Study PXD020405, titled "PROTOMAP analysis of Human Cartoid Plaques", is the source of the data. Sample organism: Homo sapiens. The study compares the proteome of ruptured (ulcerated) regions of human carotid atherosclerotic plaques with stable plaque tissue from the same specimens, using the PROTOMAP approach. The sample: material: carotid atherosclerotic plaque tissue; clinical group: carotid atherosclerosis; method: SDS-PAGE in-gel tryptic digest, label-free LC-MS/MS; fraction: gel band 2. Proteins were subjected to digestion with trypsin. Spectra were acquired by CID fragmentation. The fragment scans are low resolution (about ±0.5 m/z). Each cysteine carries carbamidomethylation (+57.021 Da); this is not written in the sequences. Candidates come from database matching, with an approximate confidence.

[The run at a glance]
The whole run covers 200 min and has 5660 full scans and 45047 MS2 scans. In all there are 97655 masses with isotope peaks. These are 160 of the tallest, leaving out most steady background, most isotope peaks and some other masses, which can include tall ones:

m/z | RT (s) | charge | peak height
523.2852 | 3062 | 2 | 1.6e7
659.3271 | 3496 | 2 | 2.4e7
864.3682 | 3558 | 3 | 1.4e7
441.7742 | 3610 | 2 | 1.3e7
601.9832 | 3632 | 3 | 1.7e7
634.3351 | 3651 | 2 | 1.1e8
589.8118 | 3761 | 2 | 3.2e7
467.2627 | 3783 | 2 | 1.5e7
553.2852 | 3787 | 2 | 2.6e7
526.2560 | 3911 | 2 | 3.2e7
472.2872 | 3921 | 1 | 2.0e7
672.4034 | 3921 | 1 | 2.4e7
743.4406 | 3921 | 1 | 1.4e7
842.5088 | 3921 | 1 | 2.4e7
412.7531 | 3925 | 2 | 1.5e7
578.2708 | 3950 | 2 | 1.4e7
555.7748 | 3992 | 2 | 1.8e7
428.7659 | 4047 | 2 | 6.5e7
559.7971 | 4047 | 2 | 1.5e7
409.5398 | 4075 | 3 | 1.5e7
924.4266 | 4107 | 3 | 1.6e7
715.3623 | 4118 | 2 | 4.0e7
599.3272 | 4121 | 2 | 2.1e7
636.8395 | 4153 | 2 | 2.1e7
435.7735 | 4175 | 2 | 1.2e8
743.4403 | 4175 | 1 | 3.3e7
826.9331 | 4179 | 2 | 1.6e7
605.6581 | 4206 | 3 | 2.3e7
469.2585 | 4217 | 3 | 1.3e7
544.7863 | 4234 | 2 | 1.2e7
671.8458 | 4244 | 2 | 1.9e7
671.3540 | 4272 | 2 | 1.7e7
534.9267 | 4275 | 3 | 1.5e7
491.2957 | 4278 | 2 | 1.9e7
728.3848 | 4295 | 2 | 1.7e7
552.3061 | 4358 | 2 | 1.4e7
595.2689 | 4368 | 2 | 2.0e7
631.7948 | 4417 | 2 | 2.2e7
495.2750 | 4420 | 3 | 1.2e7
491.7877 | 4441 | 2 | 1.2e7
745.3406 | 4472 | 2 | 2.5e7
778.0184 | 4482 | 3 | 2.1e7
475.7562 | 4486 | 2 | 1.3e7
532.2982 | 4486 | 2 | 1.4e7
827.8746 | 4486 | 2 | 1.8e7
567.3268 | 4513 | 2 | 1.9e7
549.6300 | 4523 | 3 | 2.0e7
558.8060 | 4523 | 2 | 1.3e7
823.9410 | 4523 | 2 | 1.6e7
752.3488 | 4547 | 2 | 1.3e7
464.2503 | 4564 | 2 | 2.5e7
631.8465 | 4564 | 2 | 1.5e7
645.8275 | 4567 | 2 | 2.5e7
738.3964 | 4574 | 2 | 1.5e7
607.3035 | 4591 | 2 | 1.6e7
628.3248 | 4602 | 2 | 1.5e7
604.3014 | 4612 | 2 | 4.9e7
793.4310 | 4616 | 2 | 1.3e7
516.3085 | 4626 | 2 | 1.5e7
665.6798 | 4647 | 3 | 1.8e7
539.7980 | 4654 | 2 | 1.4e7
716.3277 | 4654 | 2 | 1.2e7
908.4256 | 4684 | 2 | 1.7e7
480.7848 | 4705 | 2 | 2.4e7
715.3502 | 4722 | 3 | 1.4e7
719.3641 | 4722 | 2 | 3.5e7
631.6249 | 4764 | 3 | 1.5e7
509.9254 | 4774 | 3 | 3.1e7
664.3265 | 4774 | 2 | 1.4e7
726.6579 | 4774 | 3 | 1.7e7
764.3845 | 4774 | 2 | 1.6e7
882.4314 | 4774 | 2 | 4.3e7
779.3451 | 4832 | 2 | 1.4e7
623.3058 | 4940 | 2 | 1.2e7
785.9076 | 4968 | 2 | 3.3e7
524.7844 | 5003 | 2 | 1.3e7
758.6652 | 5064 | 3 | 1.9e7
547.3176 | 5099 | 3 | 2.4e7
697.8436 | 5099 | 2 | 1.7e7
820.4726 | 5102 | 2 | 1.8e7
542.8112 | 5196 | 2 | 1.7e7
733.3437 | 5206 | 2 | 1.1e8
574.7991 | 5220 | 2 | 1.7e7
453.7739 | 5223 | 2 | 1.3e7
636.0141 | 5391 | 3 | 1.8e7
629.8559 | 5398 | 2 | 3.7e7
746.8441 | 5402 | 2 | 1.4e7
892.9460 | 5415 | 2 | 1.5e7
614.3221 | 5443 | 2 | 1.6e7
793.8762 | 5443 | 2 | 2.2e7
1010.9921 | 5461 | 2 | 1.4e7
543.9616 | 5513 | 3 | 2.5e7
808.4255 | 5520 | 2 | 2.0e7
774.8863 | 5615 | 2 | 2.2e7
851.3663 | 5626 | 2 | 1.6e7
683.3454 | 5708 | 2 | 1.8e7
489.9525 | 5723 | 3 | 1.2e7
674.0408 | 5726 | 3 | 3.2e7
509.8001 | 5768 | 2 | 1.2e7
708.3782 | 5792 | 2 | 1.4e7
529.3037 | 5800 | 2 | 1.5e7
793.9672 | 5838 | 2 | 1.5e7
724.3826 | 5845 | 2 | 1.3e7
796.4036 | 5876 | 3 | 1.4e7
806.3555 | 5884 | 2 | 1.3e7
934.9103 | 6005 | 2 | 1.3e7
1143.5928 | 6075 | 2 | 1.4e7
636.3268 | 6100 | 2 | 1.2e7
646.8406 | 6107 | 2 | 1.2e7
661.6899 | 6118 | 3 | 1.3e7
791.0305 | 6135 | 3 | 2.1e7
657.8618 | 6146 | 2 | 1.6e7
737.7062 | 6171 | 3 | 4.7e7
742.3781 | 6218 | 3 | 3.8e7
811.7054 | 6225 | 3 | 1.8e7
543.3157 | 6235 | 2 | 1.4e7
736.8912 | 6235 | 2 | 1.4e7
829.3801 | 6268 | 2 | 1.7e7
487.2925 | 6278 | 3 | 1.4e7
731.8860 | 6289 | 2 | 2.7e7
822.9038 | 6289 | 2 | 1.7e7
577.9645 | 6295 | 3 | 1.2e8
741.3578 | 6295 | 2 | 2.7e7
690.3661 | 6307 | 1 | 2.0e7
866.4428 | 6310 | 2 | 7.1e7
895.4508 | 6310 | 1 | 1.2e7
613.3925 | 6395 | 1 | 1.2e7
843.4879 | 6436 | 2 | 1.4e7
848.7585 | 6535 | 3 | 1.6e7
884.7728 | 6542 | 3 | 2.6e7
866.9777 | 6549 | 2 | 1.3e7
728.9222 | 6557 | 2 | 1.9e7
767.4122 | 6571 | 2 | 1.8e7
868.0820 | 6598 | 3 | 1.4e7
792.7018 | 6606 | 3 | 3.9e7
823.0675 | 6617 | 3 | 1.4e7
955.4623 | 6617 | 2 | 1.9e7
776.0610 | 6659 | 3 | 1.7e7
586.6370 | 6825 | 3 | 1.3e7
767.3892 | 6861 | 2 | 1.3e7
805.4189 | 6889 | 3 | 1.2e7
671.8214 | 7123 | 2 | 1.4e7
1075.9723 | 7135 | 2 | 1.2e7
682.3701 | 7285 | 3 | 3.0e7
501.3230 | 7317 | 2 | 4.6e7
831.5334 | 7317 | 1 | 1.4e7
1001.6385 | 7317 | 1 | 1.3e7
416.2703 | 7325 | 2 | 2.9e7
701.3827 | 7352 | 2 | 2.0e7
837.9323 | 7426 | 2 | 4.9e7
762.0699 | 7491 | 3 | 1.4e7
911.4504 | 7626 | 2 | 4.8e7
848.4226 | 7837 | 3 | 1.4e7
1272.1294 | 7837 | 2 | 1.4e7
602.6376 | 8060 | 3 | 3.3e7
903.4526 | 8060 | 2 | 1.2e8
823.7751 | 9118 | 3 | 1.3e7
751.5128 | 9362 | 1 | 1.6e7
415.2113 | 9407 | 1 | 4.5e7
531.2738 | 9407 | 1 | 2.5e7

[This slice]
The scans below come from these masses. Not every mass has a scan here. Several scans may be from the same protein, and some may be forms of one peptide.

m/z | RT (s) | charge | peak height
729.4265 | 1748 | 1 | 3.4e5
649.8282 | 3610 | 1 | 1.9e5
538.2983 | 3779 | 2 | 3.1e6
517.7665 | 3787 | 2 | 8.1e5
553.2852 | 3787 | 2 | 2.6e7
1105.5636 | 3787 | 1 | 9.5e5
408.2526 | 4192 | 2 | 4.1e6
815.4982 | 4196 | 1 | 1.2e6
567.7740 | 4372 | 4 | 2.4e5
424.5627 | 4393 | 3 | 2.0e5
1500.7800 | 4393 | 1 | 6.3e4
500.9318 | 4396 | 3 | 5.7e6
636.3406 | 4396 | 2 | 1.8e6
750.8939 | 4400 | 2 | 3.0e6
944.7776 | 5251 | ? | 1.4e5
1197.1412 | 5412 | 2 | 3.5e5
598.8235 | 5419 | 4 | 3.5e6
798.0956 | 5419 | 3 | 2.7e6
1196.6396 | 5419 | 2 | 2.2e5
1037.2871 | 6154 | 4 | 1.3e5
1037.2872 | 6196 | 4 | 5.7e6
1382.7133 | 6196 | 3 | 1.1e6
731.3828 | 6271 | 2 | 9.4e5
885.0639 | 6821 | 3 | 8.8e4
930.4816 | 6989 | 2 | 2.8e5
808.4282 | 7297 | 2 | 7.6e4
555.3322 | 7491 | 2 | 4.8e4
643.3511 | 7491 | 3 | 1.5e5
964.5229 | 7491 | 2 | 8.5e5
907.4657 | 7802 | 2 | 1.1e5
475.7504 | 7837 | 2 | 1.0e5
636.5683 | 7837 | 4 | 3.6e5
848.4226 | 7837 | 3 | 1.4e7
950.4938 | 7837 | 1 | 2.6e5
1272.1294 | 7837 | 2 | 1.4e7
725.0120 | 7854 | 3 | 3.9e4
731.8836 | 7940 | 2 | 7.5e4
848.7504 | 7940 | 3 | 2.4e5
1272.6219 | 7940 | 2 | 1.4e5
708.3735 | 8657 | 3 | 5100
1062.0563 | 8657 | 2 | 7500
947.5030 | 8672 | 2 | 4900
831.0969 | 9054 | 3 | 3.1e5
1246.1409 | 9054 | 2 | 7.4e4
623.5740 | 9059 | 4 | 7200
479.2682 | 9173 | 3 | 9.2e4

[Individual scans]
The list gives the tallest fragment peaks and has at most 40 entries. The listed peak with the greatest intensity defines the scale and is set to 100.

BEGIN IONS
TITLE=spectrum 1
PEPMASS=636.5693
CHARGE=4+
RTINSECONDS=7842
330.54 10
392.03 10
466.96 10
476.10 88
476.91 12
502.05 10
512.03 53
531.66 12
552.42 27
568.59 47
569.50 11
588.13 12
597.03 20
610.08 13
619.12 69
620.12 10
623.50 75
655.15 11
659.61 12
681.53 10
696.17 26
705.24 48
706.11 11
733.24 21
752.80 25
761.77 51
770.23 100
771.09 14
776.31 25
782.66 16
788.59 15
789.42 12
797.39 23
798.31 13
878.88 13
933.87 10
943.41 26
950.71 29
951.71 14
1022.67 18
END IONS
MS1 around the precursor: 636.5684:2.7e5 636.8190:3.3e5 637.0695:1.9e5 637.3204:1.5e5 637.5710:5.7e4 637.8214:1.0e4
What each peak is: y6++ = 392.03, y8++ = 476.10, b10++ = 512.03, y4 = 552.42, b11++ = 568.59, y10++ = 597.03, b12-H2O++ = 610.08, b12++ = 619.12, b7 = 659.61, y5 = 681.53, y12++ = 705.24, b14++ = 733.24, y13++ = 761.77, y6 = 782.66, b8 = 788.59, y14++ or b15++ = 797.39, y15++ = 878.88, y16++ = 943.41, y8 = 950.71, b10 = 1022.67
Potential peptides:
- TVSGNTVEYALTDLEPATEYTLR (fairly confident, 90%)
From: Tenascin (TNC, P24821)

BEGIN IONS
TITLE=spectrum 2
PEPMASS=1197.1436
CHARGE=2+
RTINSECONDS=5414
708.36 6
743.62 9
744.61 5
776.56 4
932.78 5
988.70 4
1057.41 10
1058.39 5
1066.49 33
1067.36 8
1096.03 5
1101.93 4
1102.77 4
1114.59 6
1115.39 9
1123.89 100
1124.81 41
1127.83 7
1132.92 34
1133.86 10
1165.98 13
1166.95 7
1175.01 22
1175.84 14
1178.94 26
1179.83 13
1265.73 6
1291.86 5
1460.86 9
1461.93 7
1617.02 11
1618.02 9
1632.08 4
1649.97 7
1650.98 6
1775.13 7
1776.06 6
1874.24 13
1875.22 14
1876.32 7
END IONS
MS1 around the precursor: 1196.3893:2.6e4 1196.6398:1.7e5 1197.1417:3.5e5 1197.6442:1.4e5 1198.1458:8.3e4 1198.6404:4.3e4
What each peak is: b7 = 743.62, b7 isotope = 744.61, y7 = 776.56, y9 = 932.78, y19++ = 988.70, b21-H2O++ = 1057.41, b21++ = 1066.49, y21++ = 1096.03, y11 = 1102.77, b22++ = 1123.89, b11 = 1127.83, y12 = 1265.73, b14 = 1460.86, b14 isotope = 1461.93, b16 = 1617.02, b16 isotope = 1618.02, y16-H2O = 1632.08, y16 = 1649.97, y16 isotope = 1650.98, b18 = 1775.13, b18 isotope = 1776.06, b19 = 1874.24, b19 isotope = 1875.22
Potential peptides:
- TTLTGLRPGTEYGIGVSAVKEDK picked at isotope +1 (confident, 99%)
From: Tenascin (TNC, P24821)

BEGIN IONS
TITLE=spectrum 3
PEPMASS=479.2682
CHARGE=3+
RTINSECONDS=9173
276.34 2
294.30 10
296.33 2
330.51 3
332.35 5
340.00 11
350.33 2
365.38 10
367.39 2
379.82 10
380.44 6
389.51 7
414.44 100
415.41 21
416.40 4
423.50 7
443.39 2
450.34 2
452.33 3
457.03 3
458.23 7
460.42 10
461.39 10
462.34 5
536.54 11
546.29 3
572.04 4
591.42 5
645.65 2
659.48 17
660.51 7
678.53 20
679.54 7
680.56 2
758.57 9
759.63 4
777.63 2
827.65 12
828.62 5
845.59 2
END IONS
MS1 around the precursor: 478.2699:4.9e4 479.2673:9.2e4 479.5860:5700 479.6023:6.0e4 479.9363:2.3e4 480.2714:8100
What each peak is: y2-H2O = 276.34, y2 = 294.30, y6++ = 340.00, y3 = 365.38, b7++ = 379.82, y7++ = 389.51, b8-H2O++ = 414.44, b8++ = 423.50, y4-H2O = 460.42, y4-NH3 = 461.39, b10++ = 536.54, b5 = 546.29, b11++ = 572.04, y5 = 591.42, b6 = 659.48, y6 = 678.53, y6 isotope = 679.54, b7 = 758.57, b7 isotope = 759.63, y7 = 777.63, b8-H2O = 827.65, b8-H2O isotope = 828.62, b8 = 845.59
Potential peptides:
- PGVEYLVSIIAM(+15.99)K (confident, 99%)
From: Tenascin (TNC, P24821)

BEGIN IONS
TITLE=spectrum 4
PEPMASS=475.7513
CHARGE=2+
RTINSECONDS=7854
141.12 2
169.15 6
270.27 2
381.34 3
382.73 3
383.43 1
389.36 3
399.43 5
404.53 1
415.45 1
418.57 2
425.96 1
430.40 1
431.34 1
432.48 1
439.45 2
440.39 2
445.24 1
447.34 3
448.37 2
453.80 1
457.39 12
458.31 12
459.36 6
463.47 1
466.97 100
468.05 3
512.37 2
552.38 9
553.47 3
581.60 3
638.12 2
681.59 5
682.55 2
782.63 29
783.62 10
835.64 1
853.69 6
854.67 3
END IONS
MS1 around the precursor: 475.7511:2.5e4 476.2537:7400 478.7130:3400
Compared with scan 1, the neutral mass is about 1592.76 Da lighter. The two peak together, so the shorter may have broken off the longer in the ion source. Recurring here: scan 1's y4, y5 and y6.
What each peak is: b2 = 169.15, b4-H2O = 381.34, y3 = 389.36, b4 = 399.43, prec-H2O++ = 466.97, y4 = 552.38, y4 isotope = 553.47, y5 = 681.59, y5 isotope = 682.55, y6 = 782.63, y6 isotope = 783.62, y7 = 853.69, y7 isotope = 854.67
Potential peptides:
- PATEYTLR (confident, 99%)
From: Tenascin (TNC, P24821)

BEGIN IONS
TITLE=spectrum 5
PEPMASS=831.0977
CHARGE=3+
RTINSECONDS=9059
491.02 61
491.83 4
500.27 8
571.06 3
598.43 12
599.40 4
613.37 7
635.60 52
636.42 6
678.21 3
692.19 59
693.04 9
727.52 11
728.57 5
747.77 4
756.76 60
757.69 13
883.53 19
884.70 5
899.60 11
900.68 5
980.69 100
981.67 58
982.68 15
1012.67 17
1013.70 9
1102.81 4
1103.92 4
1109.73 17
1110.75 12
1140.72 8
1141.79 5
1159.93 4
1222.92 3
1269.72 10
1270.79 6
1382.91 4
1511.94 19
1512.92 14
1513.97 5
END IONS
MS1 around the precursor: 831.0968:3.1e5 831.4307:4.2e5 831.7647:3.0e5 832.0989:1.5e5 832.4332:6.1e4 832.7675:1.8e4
What each peak is: y8++ = 491.02, b11++ = 571.06, y4 or b6 = 598.43, b12++ = 635.60, b13++ = 692.19, y5 = 727.52, y5 isotope = 728.57, b14++ = 756.76, y7 = 883.53, y7 isotope = 884.70, b9 = 899.60, b9 isotope = 900.68, y8 = 980.69, y8 isotope = 981.67, b10 = 1012.67, b10 isotope = 1013.70, b20++ = 1102.81, y9 = 1109.73, y9 isotope = 1110.75, b11 = 1140.72, b11 isotope = 1141.79, y10 = 1222.92, b12 = 1269.72, b12 isotope = 1270.79, b13 = 1382.91, b14 = 1511.94, b14 isotope = 1512.92
Potential peptides:
- VPGDQTSTIIQELEPGVEYFIR (fairly confident, 90%)
From: Tenascin (TNC, P24821)

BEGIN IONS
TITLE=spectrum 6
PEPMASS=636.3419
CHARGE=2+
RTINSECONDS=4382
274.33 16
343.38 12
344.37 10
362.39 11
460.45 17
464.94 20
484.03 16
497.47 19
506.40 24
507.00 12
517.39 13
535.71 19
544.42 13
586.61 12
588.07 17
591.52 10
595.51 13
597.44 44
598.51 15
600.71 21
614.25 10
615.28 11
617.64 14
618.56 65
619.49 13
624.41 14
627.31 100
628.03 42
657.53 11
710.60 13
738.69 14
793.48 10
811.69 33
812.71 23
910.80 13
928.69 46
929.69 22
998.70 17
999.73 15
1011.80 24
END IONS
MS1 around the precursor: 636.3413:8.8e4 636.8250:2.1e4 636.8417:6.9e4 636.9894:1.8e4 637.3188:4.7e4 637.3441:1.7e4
What each peak is: y2 = 274.33, b3 = 362.39, y4 = 460.45, y9++ = 506.40, b5-H2O = 544.42, y10++ = 588.07, y5 = 597.44, y5 isotope = 598.51, prec-H2O++ = 627.31, b6-H2O = 657.53, y6 = 710.60, y7 = 811.69, y8 = 910.80, b9 = 998.70, y9 = 1011.80
Potential peptides:
- PYTVTLHGEVR (confident, 99%)
From: Tenascin (TNC, P24821)

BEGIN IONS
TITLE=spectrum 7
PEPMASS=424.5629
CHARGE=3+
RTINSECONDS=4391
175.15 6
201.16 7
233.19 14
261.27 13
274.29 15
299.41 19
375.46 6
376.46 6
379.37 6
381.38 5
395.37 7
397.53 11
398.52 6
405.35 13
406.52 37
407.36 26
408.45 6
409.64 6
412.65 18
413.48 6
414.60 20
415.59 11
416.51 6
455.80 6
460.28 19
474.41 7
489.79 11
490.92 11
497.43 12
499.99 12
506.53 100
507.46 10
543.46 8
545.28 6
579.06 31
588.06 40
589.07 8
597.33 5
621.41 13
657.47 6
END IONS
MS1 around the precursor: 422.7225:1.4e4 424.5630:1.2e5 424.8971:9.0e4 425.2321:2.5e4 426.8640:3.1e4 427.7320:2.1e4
The same neutral mass as scan 6, in a different charge state and at about the same time. The peaks in common include that scan's y2, y4, y5, y9++ and y10++.
What each peak is: y1 = 175.15, a2 = 233.19, b2 = 261.27, y2 = 274.29, y5++ = 299.41, y7++ = 406.52, y8++ = 455.80, y4 = 460.28, b9-H2O++ = 490.92, y9-H2O++ = 497.43, b9++ = 499.99, y9++ = 506.53, y10-H2O++ = 579.06, y10++ = 588.06, y5 = 597.33, b6-H2O = 657.47
Potential peptides:
- PYTVTLHGEVR (confident, 99%)
From: Tenascin (TNC, P24821)

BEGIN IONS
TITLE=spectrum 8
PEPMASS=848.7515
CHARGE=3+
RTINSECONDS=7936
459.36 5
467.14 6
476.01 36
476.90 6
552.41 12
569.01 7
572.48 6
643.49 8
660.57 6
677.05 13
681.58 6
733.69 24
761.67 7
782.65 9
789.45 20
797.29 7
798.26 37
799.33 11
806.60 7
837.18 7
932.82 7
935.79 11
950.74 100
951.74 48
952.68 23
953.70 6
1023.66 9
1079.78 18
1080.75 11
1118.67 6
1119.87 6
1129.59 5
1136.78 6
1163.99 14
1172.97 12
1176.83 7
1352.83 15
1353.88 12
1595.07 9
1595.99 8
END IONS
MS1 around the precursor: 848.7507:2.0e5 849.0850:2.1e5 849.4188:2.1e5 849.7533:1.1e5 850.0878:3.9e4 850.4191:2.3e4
Relative to scan 1, the neutral mass is about 0.98 Da heavier. Shared peaks include scan 1's b11++, b14++, y4, y5, y6, y8 and y8++.
What each peak is: y8++ = 476.01, y4 = 552.41, b11++ = 569.01, b7-NH3 = 643.49, b7 = 660.57, b13++ = 677.05, y5 = 681.58, b14++ = 733.69, y6 = 782.65, y14++ = 797.29, b15++ = 798.26, y8 = 950.74, y8 isotope = 951.74, b10 = 1023.66, y9 = 1079.78, y9 isotope = 1080.75, b11-H2O = 1118.67, b11 = 1136.78, y21-H2O++ = 1163.99, y21++ = 1172.97, b22-H2O++ = 1176.83, b13 = 1352.83, b13 isotope = 1353.88, b15 = 1595.07, b15 isotope = 1595.99
Potential peptides:
- TVSGN(+0.98)TVEYALTDLEPATEYTLR (fairly confident, 85%)
From: Tenascin (TNC, P24821)

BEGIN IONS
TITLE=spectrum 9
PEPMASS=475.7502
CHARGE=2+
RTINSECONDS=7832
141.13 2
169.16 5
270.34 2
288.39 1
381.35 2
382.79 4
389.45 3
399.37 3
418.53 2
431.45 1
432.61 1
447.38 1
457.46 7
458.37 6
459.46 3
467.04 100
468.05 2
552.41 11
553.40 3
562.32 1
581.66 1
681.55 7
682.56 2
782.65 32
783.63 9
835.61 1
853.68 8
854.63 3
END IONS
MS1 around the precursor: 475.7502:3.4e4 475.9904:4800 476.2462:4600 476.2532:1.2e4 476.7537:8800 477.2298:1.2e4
Same precursor as scan 4 and at about the same time. Shared peaks include scan 4's b2, b4, y3, y4, y5, y6 and y7.
What each peak is: b2 = 169.16, y2 = 288.39, b4-H2O = 381.35, y3 = 389.45, b4 = 399.37, prec-H2O++ = 467.04, y4 = 552.41, y4 isotope = 553.40, y5 = 681.55, y5 isotope = 682.56, y6 = 782.65, y6 isotope = 783.63, y7-H2O = 835.61, y7 = 853.68, y7 isotope = 854.63
Potential peptides:
- PATEYTLR (confident, 99%)
From: Tenascin (TNC, P24821)

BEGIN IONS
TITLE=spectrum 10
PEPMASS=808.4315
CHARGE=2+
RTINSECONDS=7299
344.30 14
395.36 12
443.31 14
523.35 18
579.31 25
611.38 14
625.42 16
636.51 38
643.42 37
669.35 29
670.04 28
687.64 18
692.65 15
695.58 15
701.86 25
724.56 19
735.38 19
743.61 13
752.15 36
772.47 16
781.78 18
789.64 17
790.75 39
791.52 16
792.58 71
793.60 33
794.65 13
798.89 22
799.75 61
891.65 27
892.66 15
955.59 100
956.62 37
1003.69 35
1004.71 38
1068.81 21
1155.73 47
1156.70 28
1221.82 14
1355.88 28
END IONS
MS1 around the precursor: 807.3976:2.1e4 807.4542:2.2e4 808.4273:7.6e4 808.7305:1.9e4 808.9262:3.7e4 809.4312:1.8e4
What each peak is: b3-H2O = 344.30, y3 = 395.36, b4-H2O = 443.31, y4 = 523.35, y5 = 636.51, b6-H2O = 643.42, y6 = 735.38, y7 = 792.58, y7 isotope = 793.60, prec-H2O++ = 799.75, y8 = 955.59, y8 isotope = 956.62, y9 = 1068.81, y10 = 1155.73, y10 isotope = 1156.70, b11 = 1221.82, y12 = 1355.88
Potential peptides:
- PYTVSIYGVIQGYR (confident, 99%)
From: Tenascin (TNC, P24821)

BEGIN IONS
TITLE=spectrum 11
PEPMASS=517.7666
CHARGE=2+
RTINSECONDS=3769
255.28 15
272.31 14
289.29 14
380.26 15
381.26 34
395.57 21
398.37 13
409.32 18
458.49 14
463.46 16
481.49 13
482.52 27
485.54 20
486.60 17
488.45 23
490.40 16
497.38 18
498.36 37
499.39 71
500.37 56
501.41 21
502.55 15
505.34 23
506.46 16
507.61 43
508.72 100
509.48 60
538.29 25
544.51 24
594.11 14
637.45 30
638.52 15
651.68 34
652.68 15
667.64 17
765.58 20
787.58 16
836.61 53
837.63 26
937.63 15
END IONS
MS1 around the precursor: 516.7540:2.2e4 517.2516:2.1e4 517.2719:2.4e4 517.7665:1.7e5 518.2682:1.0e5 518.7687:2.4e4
What each peak is: b4-H2O = 380.26, b4-NH3 = 381.26, b4 = 398.37, y3 = 409.32, b5 = 497.38, prec-H2O++ = 508.72, y4 = 538.29, y5 = 637.45, y5 isotope = 638.52, y6 = 765.58, y7 = 836.61, y7 isotope = 837.63, y8 = 937.63
Potential peptides:
- PTAQVESFR (confident, 99%)
From: Tenascin (TNC, P24821)

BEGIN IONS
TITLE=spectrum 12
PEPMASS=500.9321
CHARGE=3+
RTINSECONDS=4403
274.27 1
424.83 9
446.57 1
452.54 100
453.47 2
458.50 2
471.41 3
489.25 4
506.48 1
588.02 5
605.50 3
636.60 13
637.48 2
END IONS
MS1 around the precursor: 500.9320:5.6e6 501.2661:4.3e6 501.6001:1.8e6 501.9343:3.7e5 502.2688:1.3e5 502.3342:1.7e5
What each peak is: y11+++ = 424.83, b9++ = 452.54, y10++ = 588.02, b12-H2O++ = 605.50, y11++ = 636.60
Potential peptides:
- AGTPYTVTLHGEVR (fairly confident, 90%)
From: Tenascin (TNC, P24821)

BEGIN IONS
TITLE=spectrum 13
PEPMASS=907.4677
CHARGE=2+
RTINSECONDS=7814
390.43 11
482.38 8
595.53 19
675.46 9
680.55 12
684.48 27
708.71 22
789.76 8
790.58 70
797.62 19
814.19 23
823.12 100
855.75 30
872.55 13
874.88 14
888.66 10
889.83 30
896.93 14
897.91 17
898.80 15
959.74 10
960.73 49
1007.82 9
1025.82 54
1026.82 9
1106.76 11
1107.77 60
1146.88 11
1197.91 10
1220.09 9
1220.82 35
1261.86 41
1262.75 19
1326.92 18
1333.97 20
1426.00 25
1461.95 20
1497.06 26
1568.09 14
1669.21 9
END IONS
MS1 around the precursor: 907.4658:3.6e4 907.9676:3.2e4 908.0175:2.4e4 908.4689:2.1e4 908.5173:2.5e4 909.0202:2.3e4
What each peak is: y6 = 684.48, y7 = 797.62, y10 = 1146.88, y11 = 1261.86, y11 isotope = 1262.75, y13 = 1461.95
Potential peptides:
- PAIATVDSYVISYTGEK (confident, 99%)
From: Tenascin (TNC, P24821)

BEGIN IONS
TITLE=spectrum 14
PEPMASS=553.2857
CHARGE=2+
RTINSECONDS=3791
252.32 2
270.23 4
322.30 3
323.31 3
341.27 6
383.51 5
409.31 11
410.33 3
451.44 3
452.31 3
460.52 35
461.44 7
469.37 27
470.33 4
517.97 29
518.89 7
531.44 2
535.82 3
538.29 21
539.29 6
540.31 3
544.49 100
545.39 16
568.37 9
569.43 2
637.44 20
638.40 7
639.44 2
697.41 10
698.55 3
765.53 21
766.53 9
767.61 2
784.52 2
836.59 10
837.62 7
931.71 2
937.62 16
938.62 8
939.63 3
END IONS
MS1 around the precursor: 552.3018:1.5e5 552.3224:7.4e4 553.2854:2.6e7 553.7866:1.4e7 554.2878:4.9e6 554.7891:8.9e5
Against scan 11, this peptide measures about 71.04 Da heavier. The two peak together, so the shorter may have broken off the longer in the ion source. Recurring here: scan 11's y3, y4, y5, y6, y7 and y8. Shifted by that mass: that scan's b4 to 469.37 (b5 here), b5 to 568.37 (b6 here).
What each peak is: b3 = 270.23, y2 = 322.30, b4 = 341.27, y6++ = 383.51, y3 = 409.31, y3 isotope = 410.33, b5-H2O = 451.44, b5-NH3 = 452.31, y8-H2O++ = 460.52, b5 = 469.37, b5 isotope = 470.33, y9++ = 517.97, y4 = 538.29, y4 isotope = 539.29, prec-H2O++ = 544.49, b6 = 568.37, b6 isotope = 569.43, y5 = 637.44, y5 isotope = 638.40, b7 = 697.41, b7 isotope = 698.55, y6 = 765.53, y6 isotope = 766.53, b8 = 784.52, y7 = 836.59, y8 = 937.62, y8 isotope = 938.62
Potential peptides:
- APTAQVESFR (confident, 99%)
From: Tenascin (TNC, P24821)

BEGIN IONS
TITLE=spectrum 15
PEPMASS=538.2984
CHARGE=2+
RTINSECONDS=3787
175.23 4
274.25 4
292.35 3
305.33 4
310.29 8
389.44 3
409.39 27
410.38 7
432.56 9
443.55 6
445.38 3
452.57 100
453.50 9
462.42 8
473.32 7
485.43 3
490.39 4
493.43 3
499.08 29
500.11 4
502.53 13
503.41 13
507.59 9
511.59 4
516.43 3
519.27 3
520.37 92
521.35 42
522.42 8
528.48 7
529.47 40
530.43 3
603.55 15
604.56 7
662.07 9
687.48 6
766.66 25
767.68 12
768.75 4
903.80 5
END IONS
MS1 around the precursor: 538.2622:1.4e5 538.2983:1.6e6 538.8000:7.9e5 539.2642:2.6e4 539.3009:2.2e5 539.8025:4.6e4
What each peak is: y1 = 175.23, b3-H2O = 292.35, b3 = 310.29, y3 = 389.44, a4 = 445.38, y7++ = 452.57, b4 = 473.32, y4-NH3 = 485.43, y4 = 502.53, prec-H2O++ = 529.47, y5 = 603.55, y5 isotope = 604.56, b6 = 687.48, y6 = 766.66, y6 isotope = 767.68, y7 = 903.80
Potential peptides:
- ATHYTITIR (confident, 99%)
From: Tenascin (TNC, P24821)

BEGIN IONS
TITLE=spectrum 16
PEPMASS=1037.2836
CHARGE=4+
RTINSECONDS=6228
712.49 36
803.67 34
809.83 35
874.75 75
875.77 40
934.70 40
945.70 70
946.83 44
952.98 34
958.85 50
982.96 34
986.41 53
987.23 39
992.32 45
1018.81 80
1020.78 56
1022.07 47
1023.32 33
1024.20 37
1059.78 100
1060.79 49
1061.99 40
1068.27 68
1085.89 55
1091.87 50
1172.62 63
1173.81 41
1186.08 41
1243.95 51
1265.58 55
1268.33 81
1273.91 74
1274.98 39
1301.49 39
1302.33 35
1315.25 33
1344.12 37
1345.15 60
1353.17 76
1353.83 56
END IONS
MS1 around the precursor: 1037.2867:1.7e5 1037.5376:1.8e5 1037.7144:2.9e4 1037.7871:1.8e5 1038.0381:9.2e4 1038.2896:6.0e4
What each peak is: y7 = 803.67, y8 = 874.75, y8 isotope = 875.77, y9 = 945.70, y9 isotope = 946.83, y10 = 1059.78, y10 isotope = 1060.79, y11 = 1172.62, y11 isotope = 1173.81, y12 = 1273.91, y12 isotope = 1274.98, y25++ = 1315.25, y26++ = 1344.12
Potential peptides:
- TTLTGLRPGTEYGIGVSAVKEDKESN(+0.98)PATINAATELDTPK (tentative, 45%)
- TTLTGLRPGTEYGIGVSAVKEDKESNPATIN(+0.98)AATELDTPK (doubtful, 20%)
The doubt is over which residue is modified.
From: Tenascin (TNC, P24821), if the peptide is right

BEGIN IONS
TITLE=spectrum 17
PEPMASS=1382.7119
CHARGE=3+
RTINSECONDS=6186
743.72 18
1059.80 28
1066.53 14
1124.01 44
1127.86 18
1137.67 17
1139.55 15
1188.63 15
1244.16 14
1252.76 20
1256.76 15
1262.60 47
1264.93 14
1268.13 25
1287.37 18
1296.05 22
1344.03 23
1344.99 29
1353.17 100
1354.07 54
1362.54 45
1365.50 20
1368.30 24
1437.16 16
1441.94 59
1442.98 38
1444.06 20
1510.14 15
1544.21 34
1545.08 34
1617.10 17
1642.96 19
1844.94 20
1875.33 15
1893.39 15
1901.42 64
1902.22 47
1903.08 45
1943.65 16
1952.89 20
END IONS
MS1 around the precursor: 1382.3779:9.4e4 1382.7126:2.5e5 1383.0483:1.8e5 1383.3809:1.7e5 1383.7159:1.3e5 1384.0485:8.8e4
What each peak is: no ion series assigned
Potential peptides: no confident match

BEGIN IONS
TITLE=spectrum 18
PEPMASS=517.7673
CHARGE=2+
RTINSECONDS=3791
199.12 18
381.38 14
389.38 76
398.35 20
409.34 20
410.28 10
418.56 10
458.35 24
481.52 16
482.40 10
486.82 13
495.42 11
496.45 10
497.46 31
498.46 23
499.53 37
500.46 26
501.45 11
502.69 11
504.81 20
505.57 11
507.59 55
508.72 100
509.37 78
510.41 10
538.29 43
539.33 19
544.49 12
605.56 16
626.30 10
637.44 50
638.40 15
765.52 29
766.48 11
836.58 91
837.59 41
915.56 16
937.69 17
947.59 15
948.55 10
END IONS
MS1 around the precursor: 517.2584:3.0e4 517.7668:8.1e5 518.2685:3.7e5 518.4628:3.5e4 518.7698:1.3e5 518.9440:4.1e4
The same precursor as scan 11 and at about the same time. The peaks in common include that scan's b4, b5, y3, y4, y5, y6, y7 and y8.
What each peak is: b2 = 199.12, b4-NH3 = 381.38, b4 = 398.35, y3 = 409.34, b5 = 497.46, prec-H2O++ = 508.72, y4 = 538.29, y4 isotope = 539.33, b6 = 626.30, y5 = 637.44, y5 isotope = 638.40, y6 = 765.52, y6 isotope = 766.48, y7 = 836.58, y7 isotope = 837.59, y8 = 937.69
Potential peptides:
- PTAQVESFR (confident, 99%)
From: Tenascin (TNC, P24821)

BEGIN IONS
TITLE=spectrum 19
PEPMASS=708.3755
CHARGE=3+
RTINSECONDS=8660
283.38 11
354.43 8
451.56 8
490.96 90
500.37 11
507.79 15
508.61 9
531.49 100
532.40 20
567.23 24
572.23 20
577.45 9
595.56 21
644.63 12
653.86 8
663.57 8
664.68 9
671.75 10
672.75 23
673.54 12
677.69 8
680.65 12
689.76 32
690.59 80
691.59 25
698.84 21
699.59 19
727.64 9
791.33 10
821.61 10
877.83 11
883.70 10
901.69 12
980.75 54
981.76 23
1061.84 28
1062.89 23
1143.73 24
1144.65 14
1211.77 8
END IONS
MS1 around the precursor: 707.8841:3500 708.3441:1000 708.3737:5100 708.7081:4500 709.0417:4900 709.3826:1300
Compared with scan 5, this peptide measures about 368.17 Da lighter. Shared peaks include that scan's y5, y7, y8 and y8++. Shifted by that mass: scan 5's b9 to 531.49 (b5 here), b10 to 644.63 (b6 here), b12 to 901.69 (b8 here), b14 to 1143.73 (b10 here).
What each peak is: y8++ = 490.96, b5 = 531.49, b5 isotope = 532.40, b6 = 644.63, y5 = 727.64, y7 = 883.70, b8 = 901.69, y8 = 980.75, y8 isotope = 981.76, b10 = 1143.73, b10 isotope = 1144.65
Potential peptides:
- QTSTIIQELEPGVEYFIR (fairly confident, 85%)
From: Tenascin (TNC, P24821)

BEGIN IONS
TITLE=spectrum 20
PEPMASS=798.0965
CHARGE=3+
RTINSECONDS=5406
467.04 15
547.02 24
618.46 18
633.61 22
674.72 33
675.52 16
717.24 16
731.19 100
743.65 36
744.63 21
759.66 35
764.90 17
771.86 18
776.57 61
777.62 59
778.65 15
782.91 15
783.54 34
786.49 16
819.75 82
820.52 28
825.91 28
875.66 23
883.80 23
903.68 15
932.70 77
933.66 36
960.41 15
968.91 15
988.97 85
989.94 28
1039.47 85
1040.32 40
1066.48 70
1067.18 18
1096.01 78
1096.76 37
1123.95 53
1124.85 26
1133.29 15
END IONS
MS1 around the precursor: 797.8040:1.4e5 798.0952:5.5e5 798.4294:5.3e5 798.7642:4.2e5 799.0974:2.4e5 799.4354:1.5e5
What each peak is: y9++ = 467.04, y5 = 618.46, y12++ = 633.61, b13++ = 674.72, b14++ or y21+++ = 731.19, b7 = 743.65, b7 isotope = 744.63, b15++ = 759.66, y22+++ = 764.90, y7 = 776.57, y16++ = 825.91, y8 = 875.66, y17++ = 903.68, y9 = 932.70, y9 isotope = 933.66, y18++ = 960.41, y19++ = 988.97, y20++ = 1039.47, b21++ = 1066.48, y21++ = 1096.01, b22++ = 1123.95
Potential peptides:
- TTLTGLRPGTEYGIGVSAVKEDK (confident, 99%)
From: Tenascin (TNC, P24821)

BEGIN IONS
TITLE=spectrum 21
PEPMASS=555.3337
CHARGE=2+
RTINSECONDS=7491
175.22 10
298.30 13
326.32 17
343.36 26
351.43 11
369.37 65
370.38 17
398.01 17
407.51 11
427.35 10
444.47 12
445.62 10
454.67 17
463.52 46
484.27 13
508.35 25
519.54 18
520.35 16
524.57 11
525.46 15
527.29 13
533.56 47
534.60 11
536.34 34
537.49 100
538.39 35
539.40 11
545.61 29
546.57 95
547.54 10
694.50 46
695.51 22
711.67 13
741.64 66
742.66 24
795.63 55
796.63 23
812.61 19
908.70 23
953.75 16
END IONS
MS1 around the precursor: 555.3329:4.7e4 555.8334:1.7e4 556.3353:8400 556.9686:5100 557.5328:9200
What each peak is: y1 = 175.22, b3 = 298.30, y3-H2O = 351.43, y3 = 369.37, y3 isotope = 370.38, y7++ = 463.52, y4-NH3 = 508.35, y4 = 525.46, prec-H2O++ = 546.57, y5 = 711.67, b6 = 741.64, b6 isotope = 742.66, y6 = 812.61, y7-NH3 = 908.70
Potential peptides:
- ALLTWRPPR (confident, 99%)
From: Tenascin (TNC, P24821)

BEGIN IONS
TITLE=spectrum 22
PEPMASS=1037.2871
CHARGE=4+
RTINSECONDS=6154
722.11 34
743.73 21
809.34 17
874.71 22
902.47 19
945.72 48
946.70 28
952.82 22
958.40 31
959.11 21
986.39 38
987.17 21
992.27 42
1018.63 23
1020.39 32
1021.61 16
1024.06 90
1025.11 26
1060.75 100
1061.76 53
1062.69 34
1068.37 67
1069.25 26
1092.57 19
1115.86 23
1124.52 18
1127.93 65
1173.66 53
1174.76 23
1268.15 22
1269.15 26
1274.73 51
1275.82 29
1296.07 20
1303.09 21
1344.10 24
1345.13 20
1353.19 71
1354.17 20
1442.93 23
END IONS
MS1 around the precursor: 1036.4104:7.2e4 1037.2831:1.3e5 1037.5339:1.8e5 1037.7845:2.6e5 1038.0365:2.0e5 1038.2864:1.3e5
What each peak is: b7 = 743.73, b16++ = 809.34, y8 = 874.71, b26+++ = 902.47, y9 = 945.72, y9 isotope = 946.70, b28+++ = 958.40, b29+++ = 992.27, y10 = 1060.75, y10 isotope = 1061.76, b31+++ = 1068.37, b11 = 1127.93, y11 = 1173.66, y11 isotope = 1174.76, y12 = 1274.73, y12 isotope = 1275.82, b25++ = 1296.07, y26++ or b26-H2O++ = 1344.10, b26++ = 1353.19, y14 = 1442.93
Potential peptides:
- TTLTGLRPGTEYGIGVSAVKEDKESNPATIN(+0.98)AATELDTPK (tentative, 55%)
- TTLTGLRPGTEYGIGVSAVKEDKESNPATINAATELDTPK picked at isotope +1 (doubtful, 15%)
- TTLTGLRPGTEYGIGVSAVKEDKESN(+0.98)PATINAATELDTPK (doubtful, 10%)
From: Tenascin (TNC, P24821), if the peptide is right

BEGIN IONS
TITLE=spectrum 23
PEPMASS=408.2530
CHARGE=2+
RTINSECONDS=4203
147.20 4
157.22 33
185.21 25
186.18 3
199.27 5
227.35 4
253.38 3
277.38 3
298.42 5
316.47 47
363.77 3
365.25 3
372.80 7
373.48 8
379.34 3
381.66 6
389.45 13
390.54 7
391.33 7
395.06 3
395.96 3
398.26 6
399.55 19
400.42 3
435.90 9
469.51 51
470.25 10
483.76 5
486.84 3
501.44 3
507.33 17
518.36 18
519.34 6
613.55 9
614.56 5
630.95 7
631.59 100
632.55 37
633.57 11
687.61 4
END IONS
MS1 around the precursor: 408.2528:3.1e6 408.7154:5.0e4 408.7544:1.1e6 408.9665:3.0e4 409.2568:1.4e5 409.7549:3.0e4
What each peak is: y1 = 147.20, a2 = 157.22, b2 = 185.21, b3 = 298.42, y5++ = 316.47, y3 = 389.45, prec-H2O++ = 399.55, y4-NH3 = 501.44, y4 = 518.36, y4 isotope = 519.34, y5-H2O = 613.55, y5 = 631.59, y5 isotope = 632.55
Potential peptides:
- AILENKK (confident, 98%)
From: Tenascin (TNC, P24821)

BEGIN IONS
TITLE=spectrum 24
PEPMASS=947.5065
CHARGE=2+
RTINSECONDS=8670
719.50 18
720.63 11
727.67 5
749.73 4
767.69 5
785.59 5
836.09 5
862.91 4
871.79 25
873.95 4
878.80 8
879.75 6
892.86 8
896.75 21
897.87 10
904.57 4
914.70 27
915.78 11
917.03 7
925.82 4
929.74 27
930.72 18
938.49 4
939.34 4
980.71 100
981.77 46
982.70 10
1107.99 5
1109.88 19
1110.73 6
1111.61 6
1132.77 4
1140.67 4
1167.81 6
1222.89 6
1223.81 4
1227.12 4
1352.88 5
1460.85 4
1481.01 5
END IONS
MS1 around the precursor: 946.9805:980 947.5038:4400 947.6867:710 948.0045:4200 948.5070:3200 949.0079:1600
Against scan 19, the neutral mass is about 229.11 Da lighter. Shared peaks include scan 19's y5 and y8. Moved by the same mass: scan 19's b10 to 914.70 (b8 here).
What each peak is: y5 = 727.67, b7-H2O = 767.69, b7 = 785.59, b8-H2O = 896.75, b8-H2O isotope = 897.87, b8 = 914.70, b8 isotope = 915.78, y8 = 980.71, y8 isotope = 981.77, y9 = 1109.88, y9 isotope = 1110.73, b11 = 1167.81, y10 = 1222.89, y10 isotope = 1223.81
Potential peptides:
- STIIQELEPGVEYFIR (tentative, 60%)
From: Tenascin (TNC, P24821), if the peptide is right

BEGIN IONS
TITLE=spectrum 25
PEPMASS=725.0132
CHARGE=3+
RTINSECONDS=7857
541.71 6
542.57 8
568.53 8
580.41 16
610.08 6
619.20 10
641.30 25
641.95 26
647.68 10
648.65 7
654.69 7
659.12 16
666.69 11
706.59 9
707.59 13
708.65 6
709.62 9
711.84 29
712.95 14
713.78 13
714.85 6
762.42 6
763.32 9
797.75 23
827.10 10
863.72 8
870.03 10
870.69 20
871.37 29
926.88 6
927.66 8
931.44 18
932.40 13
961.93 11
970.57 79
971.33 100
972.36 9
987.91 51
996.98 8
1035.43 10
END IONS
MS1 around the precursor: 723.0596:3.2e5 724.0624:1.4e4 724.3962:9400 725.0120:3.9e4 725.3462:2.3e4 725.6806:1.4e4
Compared with scan 1, the neutral mass is about 370.23 Da lighter. Shared peaks include scan 1's b11++ and b12++. Moved by the same mass: that scan's y8 to 580.41 (y5 here).
What each peak is: b11++ = 568.53, y5 = 580.41, b12-H2O++ = 610.08, b12++ = 619.20, b7-H2O = 641.30, b15++ = 797.75, b19-H2O++ = 987.91
Potential peptides:
- TVSGNTVEYALTDLEPATEY (tentative, 60%)
From: Tenascin (TNC, P24821), if the peptide is right

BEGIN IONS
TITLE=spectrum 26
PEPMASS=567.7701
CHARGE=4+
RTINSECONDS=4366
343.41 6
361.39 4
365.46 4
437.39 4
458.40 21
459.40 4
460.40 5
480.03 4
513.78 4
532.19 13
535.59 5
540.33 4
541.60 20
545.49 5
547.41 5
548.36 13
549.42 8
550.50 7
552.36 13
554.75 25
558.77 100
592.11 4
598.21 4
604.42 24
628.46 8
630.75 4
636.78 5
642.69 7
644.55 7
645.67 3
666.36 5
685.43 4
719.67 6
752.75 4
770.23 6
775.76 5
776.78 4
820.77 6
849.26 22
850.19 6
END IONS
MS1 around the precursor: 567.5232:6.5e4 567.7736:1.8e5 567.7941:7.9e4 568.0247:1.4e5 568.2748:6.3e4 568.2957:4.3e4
What each peak is: y3 = 343.41, y4 = 458.40, y4 isotope = 459.40, b4 = 460.40, b5 = 547.41, y11++ = 604.42, y6 = 628.46
Potential peptides:
- RGDMSSN(+0.98)P(+15.99)AKETFTTGLDAPR (doubtful, 30%)
- RGDM(+15.99)SSN(+0.98)PAKETFTTGLDAPR (doubtful, 30%)
- R(+0.98)GDM(+15.99)SSNPAKETFTTGLDAPR (doubtful, 10%)
The doubt is over which residue is modified.
From: Tenascin (TNC, P24821), if the peptide is right

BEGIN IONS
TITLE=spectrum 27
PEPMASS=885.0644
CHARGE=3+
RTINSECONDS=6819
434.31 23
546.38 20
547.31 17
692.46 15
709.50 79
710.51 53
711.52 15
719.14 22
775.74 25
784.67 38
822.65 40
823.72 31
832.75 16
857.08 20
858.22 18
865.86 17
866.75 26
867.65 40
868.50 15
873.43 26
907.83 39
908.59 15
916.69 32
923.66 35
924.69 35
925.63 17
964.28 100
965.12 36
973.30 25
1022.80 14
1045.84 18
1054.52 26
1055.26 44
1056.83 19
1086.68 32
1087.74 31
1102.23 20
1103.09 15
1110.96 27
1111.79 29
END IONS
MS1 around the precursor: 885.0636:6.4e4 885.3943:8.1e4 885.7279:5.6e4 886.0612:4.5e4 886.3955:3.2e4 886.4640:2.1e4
What each peak is: y5 = 546.38, y6-NH3 or b6-NH3 = 692.46, y6 = 709.50, b14-H2O++ = 719.14, b15++ = 784.67, y7 = 822.65, b16-H2O++ = 857.08, b17-H2O++ or y17-H2O++ = 907.83, b17++ or y17++ = 916.69, y8 = 923.66, b18-H2O++ or y18-H2O++ = 964.28, y18++ or b18++ = 973.30, b19-H2O++ = 1045.84, b19++ = 1054.52, y9 = 1086.68, b20-H2O++ = 1102.23
Potential peptides:
- DCSQAM(+15.99)LNGDTTSGLYTIYLNGDK (tentative, 60%)
From: Tenascin (TNC, P24821), if the peptide is right

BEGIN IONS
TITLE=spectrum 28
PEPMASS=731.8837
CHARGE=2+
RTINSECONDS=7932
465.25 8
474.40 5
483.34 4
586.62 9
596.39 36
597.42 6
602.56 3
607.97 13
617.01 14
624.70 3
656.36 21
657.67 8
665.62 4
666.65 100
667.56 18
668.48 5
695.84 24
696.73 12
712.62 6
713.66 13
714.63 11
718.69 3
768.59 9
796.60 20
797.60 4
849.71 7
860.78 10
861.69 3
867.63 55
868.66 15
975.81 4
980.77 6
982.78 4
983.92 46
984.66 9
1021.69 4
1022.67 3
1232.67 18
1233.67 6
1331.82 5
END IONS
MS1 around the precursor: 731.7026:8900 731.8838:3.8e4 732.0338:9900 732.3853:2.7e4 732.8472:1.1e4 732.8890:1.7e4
What each peak is: b4-H2O = 465.25, b4 = 483.34, y5 or b5 = 596.39, b6 = 667.56, b6 isotope = 668.48, b7 = 768.59, y7 = 796.60, y7 isotope = 797.60, y8 = 867.63, y8 isotope = 868.66, y9 = 980.77, b9 = 982.78, b11 = 1232.67, b11 isotope = 1233.67, b12 = 1331.82
Potential peptides:
- WQPAIATVDSYVI (confident, 99%)
From: Tenascin (TNC, P24821)

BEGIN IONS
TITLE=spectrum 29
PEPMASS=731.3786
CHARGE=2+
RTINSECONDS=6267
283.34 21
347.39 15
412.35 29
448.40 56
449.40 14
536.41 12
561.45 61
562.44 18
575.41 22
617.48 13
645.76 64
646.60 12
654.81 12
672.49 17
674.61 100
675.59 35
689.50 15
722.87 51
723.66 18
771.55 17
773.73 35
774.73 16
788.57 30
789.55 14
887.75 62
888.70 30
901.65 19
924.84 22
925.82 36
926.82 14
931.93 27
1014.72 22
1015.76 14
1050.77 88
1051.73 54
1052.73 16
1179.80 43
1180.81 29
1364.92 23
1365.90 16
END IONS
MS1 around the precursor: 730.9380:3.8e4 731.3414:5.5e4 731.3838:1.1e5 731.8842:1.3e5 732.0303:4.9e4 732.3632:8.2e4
What each peak is: b3 = 283.34, y3 = 347.39, b4 = 412.35, y4 = 448.40, y4 isotope = 449.40, y5 = 561.45, y5 isotope = 562.44, b5 = 575.41, y11++ = 654.81, b6-NH3 = 672.49, y6 = 674.61, y6 isotope = 675.59, b6 = 689.50, prec-H2O++ = 722.87, b7-NH3 = 771.55, y7 = 773.73, y7 isotope = 774.73, b7 = 788.57, b7 isotope = 789.55, y8 = 887.75, y8 isotope = 888.70, b8 = 901.65, b9 = 1014.72, b9 isotope = 1015.76, y9 = 1050.77, y9 isotope = 1051.73, y10 = 1179.80, y10 isotope = 1180.81, y12 = 1364.92, y12 isotope = 1365.90
Potential peptides:
- PGQEYNVLLTAEK (fairly confident, 90%)
From: Tenascin (TNC, P24821)

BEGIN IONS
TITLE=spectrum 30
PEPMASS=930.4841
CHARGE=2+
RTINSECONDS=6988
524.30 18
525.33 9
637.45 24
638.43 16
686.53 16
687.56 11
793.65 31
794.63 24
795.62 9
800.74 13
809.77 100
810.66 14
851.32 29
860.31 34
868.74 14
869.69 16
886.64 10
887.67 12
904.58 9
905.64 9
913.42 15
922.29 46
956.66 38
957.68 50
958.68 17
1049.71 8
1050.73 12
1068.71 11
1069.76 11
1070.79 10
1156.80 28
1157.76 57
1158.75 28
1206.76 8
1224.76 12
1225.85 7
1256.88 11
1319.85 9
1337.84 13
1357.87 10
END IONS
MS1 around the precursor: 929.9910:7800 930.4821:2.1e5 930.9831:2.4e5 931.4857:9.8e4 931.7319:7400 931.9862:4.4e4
What each peak is: y4 = 524.30, y5 = 637.45, b7-H2O = 686.53, y7 = 793.65, b9-H2O = 886.64, b9 = 904.58, y8 = 956.66, b10-H2O = 1049.71, y10 = 1156.80, b12-NH3 = 1206.76
Potential peptides:
- AATPYTVSIYGVIQ(+0.98)GYR (tentative, 40%)
From: Tenascin (TNC, P24821), if the peptide is right

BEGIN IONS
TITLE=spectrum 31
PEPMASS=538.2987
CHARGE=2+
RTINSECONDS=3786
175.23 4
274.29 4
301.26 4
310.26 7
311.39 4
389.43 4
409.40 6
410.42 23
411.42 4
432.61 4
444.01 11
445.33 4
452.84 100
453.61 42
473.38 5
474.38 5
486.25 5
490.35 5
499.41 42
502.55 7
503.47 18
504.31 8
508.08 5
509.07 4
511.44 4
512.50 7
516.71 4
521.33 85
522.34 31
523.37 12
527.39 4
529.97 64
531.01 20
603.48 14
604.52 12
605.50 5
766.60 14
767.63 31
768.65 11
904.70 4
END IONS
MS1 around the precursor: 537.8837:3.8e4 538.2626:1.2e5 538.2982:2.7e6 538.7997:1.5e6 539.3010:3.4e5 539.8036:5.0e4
The same precursor as scan 15 and at about the same time. The peaks in common include that scan's b3, b4, y1, y3, y4, y5 and y6.
What each peak is: y1 = 175.23, b3 = 310.26, y3 = 389.43, a4 = 445.33, b4 = 473.38, y4 = 502.55, y5 = 603.48, y6 = 766.60
Potential peptides:
- ATHYTITIR (leaning, 70%)
From: Tenascin (TNC, P24821), if the peptide is right

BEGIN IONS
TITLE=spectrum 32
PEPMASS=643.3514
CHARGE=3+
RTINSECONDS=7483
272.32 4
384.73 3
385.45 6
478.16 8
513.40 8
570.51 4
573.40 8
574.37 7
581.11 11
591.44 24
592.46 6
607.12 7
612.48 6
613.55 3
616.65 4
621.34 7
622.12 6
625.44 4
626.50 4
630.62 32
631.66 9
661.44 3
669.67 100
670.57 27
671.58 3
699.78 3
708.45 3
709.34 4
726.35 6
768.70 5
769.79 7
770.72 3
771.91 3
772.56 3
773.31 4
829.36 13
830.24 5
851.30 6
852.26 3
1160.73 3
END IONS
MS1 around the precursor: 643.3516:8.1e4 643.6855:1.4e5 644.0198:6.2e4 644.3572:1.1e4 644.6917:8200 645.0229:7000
What each peak is: y2 = 272.32, y3 = 385.45, y4 = 513.40, y10++ = 570.51, b5-H2O = 573.40, b10++ = 581.11, b5 = 591.44, b5 isotope = 592.46, y5 = 612.48, y5 isotope = 613.55, b11++ = 630.62, y12++ or y6 = 669.67, b13++ = 708.45, y13++ = 726.35, y7 = 768.70, y14++ = 769.79, b15++ = 829.36, y15++ = 851.30, b10 = 1160.73
Potential peptides:
- LNYSLPTGQWVGVQLPR (confident, 99%)
From: Tenascin (TNC, P24821)

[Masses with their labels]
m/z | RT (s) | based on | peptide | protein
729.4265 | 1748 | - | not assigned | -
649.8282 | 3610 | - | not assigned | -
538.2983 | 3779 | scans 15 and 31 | ATHYTITIR | TNC
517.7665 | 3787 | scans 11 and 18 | PTAQVESFR | TNC
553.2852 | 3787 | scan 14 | APTAQVESFR | TNC
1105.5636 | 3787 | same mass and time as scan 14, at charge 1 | APTAQVESFR | TNC
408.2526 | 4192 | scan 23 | AILENKK | TNC
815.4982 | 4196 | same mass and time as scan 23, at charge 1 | AILENKK | TNC
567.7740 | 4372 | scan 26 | RGDMSSN(+0.98)P(+15.99)AKETFTTGLDAPR (only a guess) | TNC, if the peptide is right
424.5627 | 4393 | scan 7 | PYTVTLHGEVR | TNC
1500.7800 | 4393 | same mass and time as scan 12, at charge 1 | AGTPYTVTLHGEVR | TNC
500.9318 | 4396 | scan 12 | AGTPYTVTLHGEVR | TNC
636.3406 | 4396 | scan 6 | PYTVTLHGEVR | TNC
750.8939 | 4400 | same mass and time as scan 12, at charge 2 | AGTPYTVTLHGEVR | TNC
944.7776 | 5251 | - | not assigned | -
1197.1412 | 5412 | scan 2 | TTLTGLRPGTEYGIGVSAVKEDK picked at isotope +1 | TNC
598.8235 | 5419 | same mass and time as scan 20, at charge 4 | TTLTGLRPGTEYGIGVSAVKEDK | TNC
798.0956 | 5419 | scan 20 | TTLTGLRPGTEYGIGVSAVKEDK | TNC
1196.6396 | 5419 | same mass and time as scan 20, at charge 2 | TTLTGLRPGTEYGIGVSAVKEDK | TNC
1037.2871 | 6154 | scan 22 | TTLTGLRPGTEYGIGVSAVKEDKESNPATIN(+0.98)AATELDTPK (uncertain) | TNC, if the peptide is right
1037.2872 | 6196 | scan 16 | TTLTGLRPGTEYGIGVSAVKEDKESN(+0.98)PATINAATELDTPK (only a guess) | TNC, if the peptide is right
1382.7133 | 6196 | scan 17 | not assigned | -
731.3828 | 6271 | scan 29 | PGQEYNVLLTAEK | TNC
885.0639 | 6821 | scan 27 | DCSQAM(+15.99)LNGDTTSGLYTIYLNGDK (uncertain) | TNC, if the peptide is right
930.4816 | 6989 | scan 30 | AATPYTVSIYGVIQ(+0.98)GYR (only a guess) | TNC, if the peptide is right
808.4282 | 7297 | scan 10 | PYTVSIYGVIQGYR | TNC
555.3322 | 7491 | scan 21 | ALLTWRPPR | TNC
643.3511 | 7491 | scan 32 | LNYSLPTGQWVGVQLPR | TNC
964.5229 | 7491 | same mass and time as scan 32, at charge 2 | LNYSLPTGQWVGVQLPR | TNC
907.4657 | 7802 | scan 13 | PAIATVDSYVISYTGEK | TNC
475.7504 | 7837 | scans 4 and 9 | PATEYTLR | TNC
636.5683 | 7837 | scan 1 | TVSGNTVEYALTDLEPATEYTLR | TNC
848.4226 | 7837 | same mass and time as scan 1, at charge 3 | TVSGNTVEYALTDLEPATEYTLR | TNC
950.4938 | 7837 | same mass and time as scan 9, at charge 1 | PATEYTLR | TNC
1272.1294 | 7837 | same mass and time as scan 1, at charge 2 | TVSGNTVEYALTDLEPATEYTLR | TNC
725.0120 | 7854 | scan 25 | TVSGNTVEYALTDLEPATEY (uncertain) | TNC, if the peptide is right
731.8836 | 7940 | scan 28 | WQPAIATVDSYVI | TNC
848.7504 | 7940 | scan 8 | TVSGN(+0.98)TVEYALTDLEPATEYTLR | TNC
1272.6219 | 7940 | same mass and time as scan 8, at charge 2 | TVSGN(+0.98)TVEYALTDLEPATEYTLR | TNC
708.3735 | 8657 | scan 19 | QTSTIIQELEPGVEYFIR | TNC
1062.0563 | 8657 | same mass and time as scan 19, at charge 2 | QTSTIIQELEPGVEYFIR | TNC
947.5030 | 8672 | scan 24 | STIIQELEPGVEYFIR (uncertain) | TNC, if the peptide is right
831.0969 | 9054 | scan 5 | VPGDQTSTIIQELEPGVEYFIR | TNC
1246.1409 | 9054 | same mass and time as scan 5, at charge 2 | VPGDQTSTIIQELEPGVEYFIR | TNC
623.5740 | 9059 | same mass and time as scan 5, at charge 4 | VPGDQTSTIIQELEPGVEYFIR | TNC
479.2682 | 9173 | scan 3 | PGVEYLVSIIAM(+15.99)K | TNC

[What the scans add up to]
- Scans 1, 2, 3, 4, 5, 6, 7, 8, 9, 10, 11, 12, 13, 14, 15, 18, 19, 20, 21, 23, 28, 29 and 32: 18 peptides of Tenascin (TNC, P24821). These scans cover residues 670-691, 694-700, 950-972, 1017-1033, 1045-1057, 1139-1152, 1228-1236, 1318-1331, 1732-1741, 1771-1783, 1819-1837, 1844-1866 and 1903-1911 of its 2201 residues. Scans 16, 22, 24, 25, 26, 27, 30 and 31 may belong here too.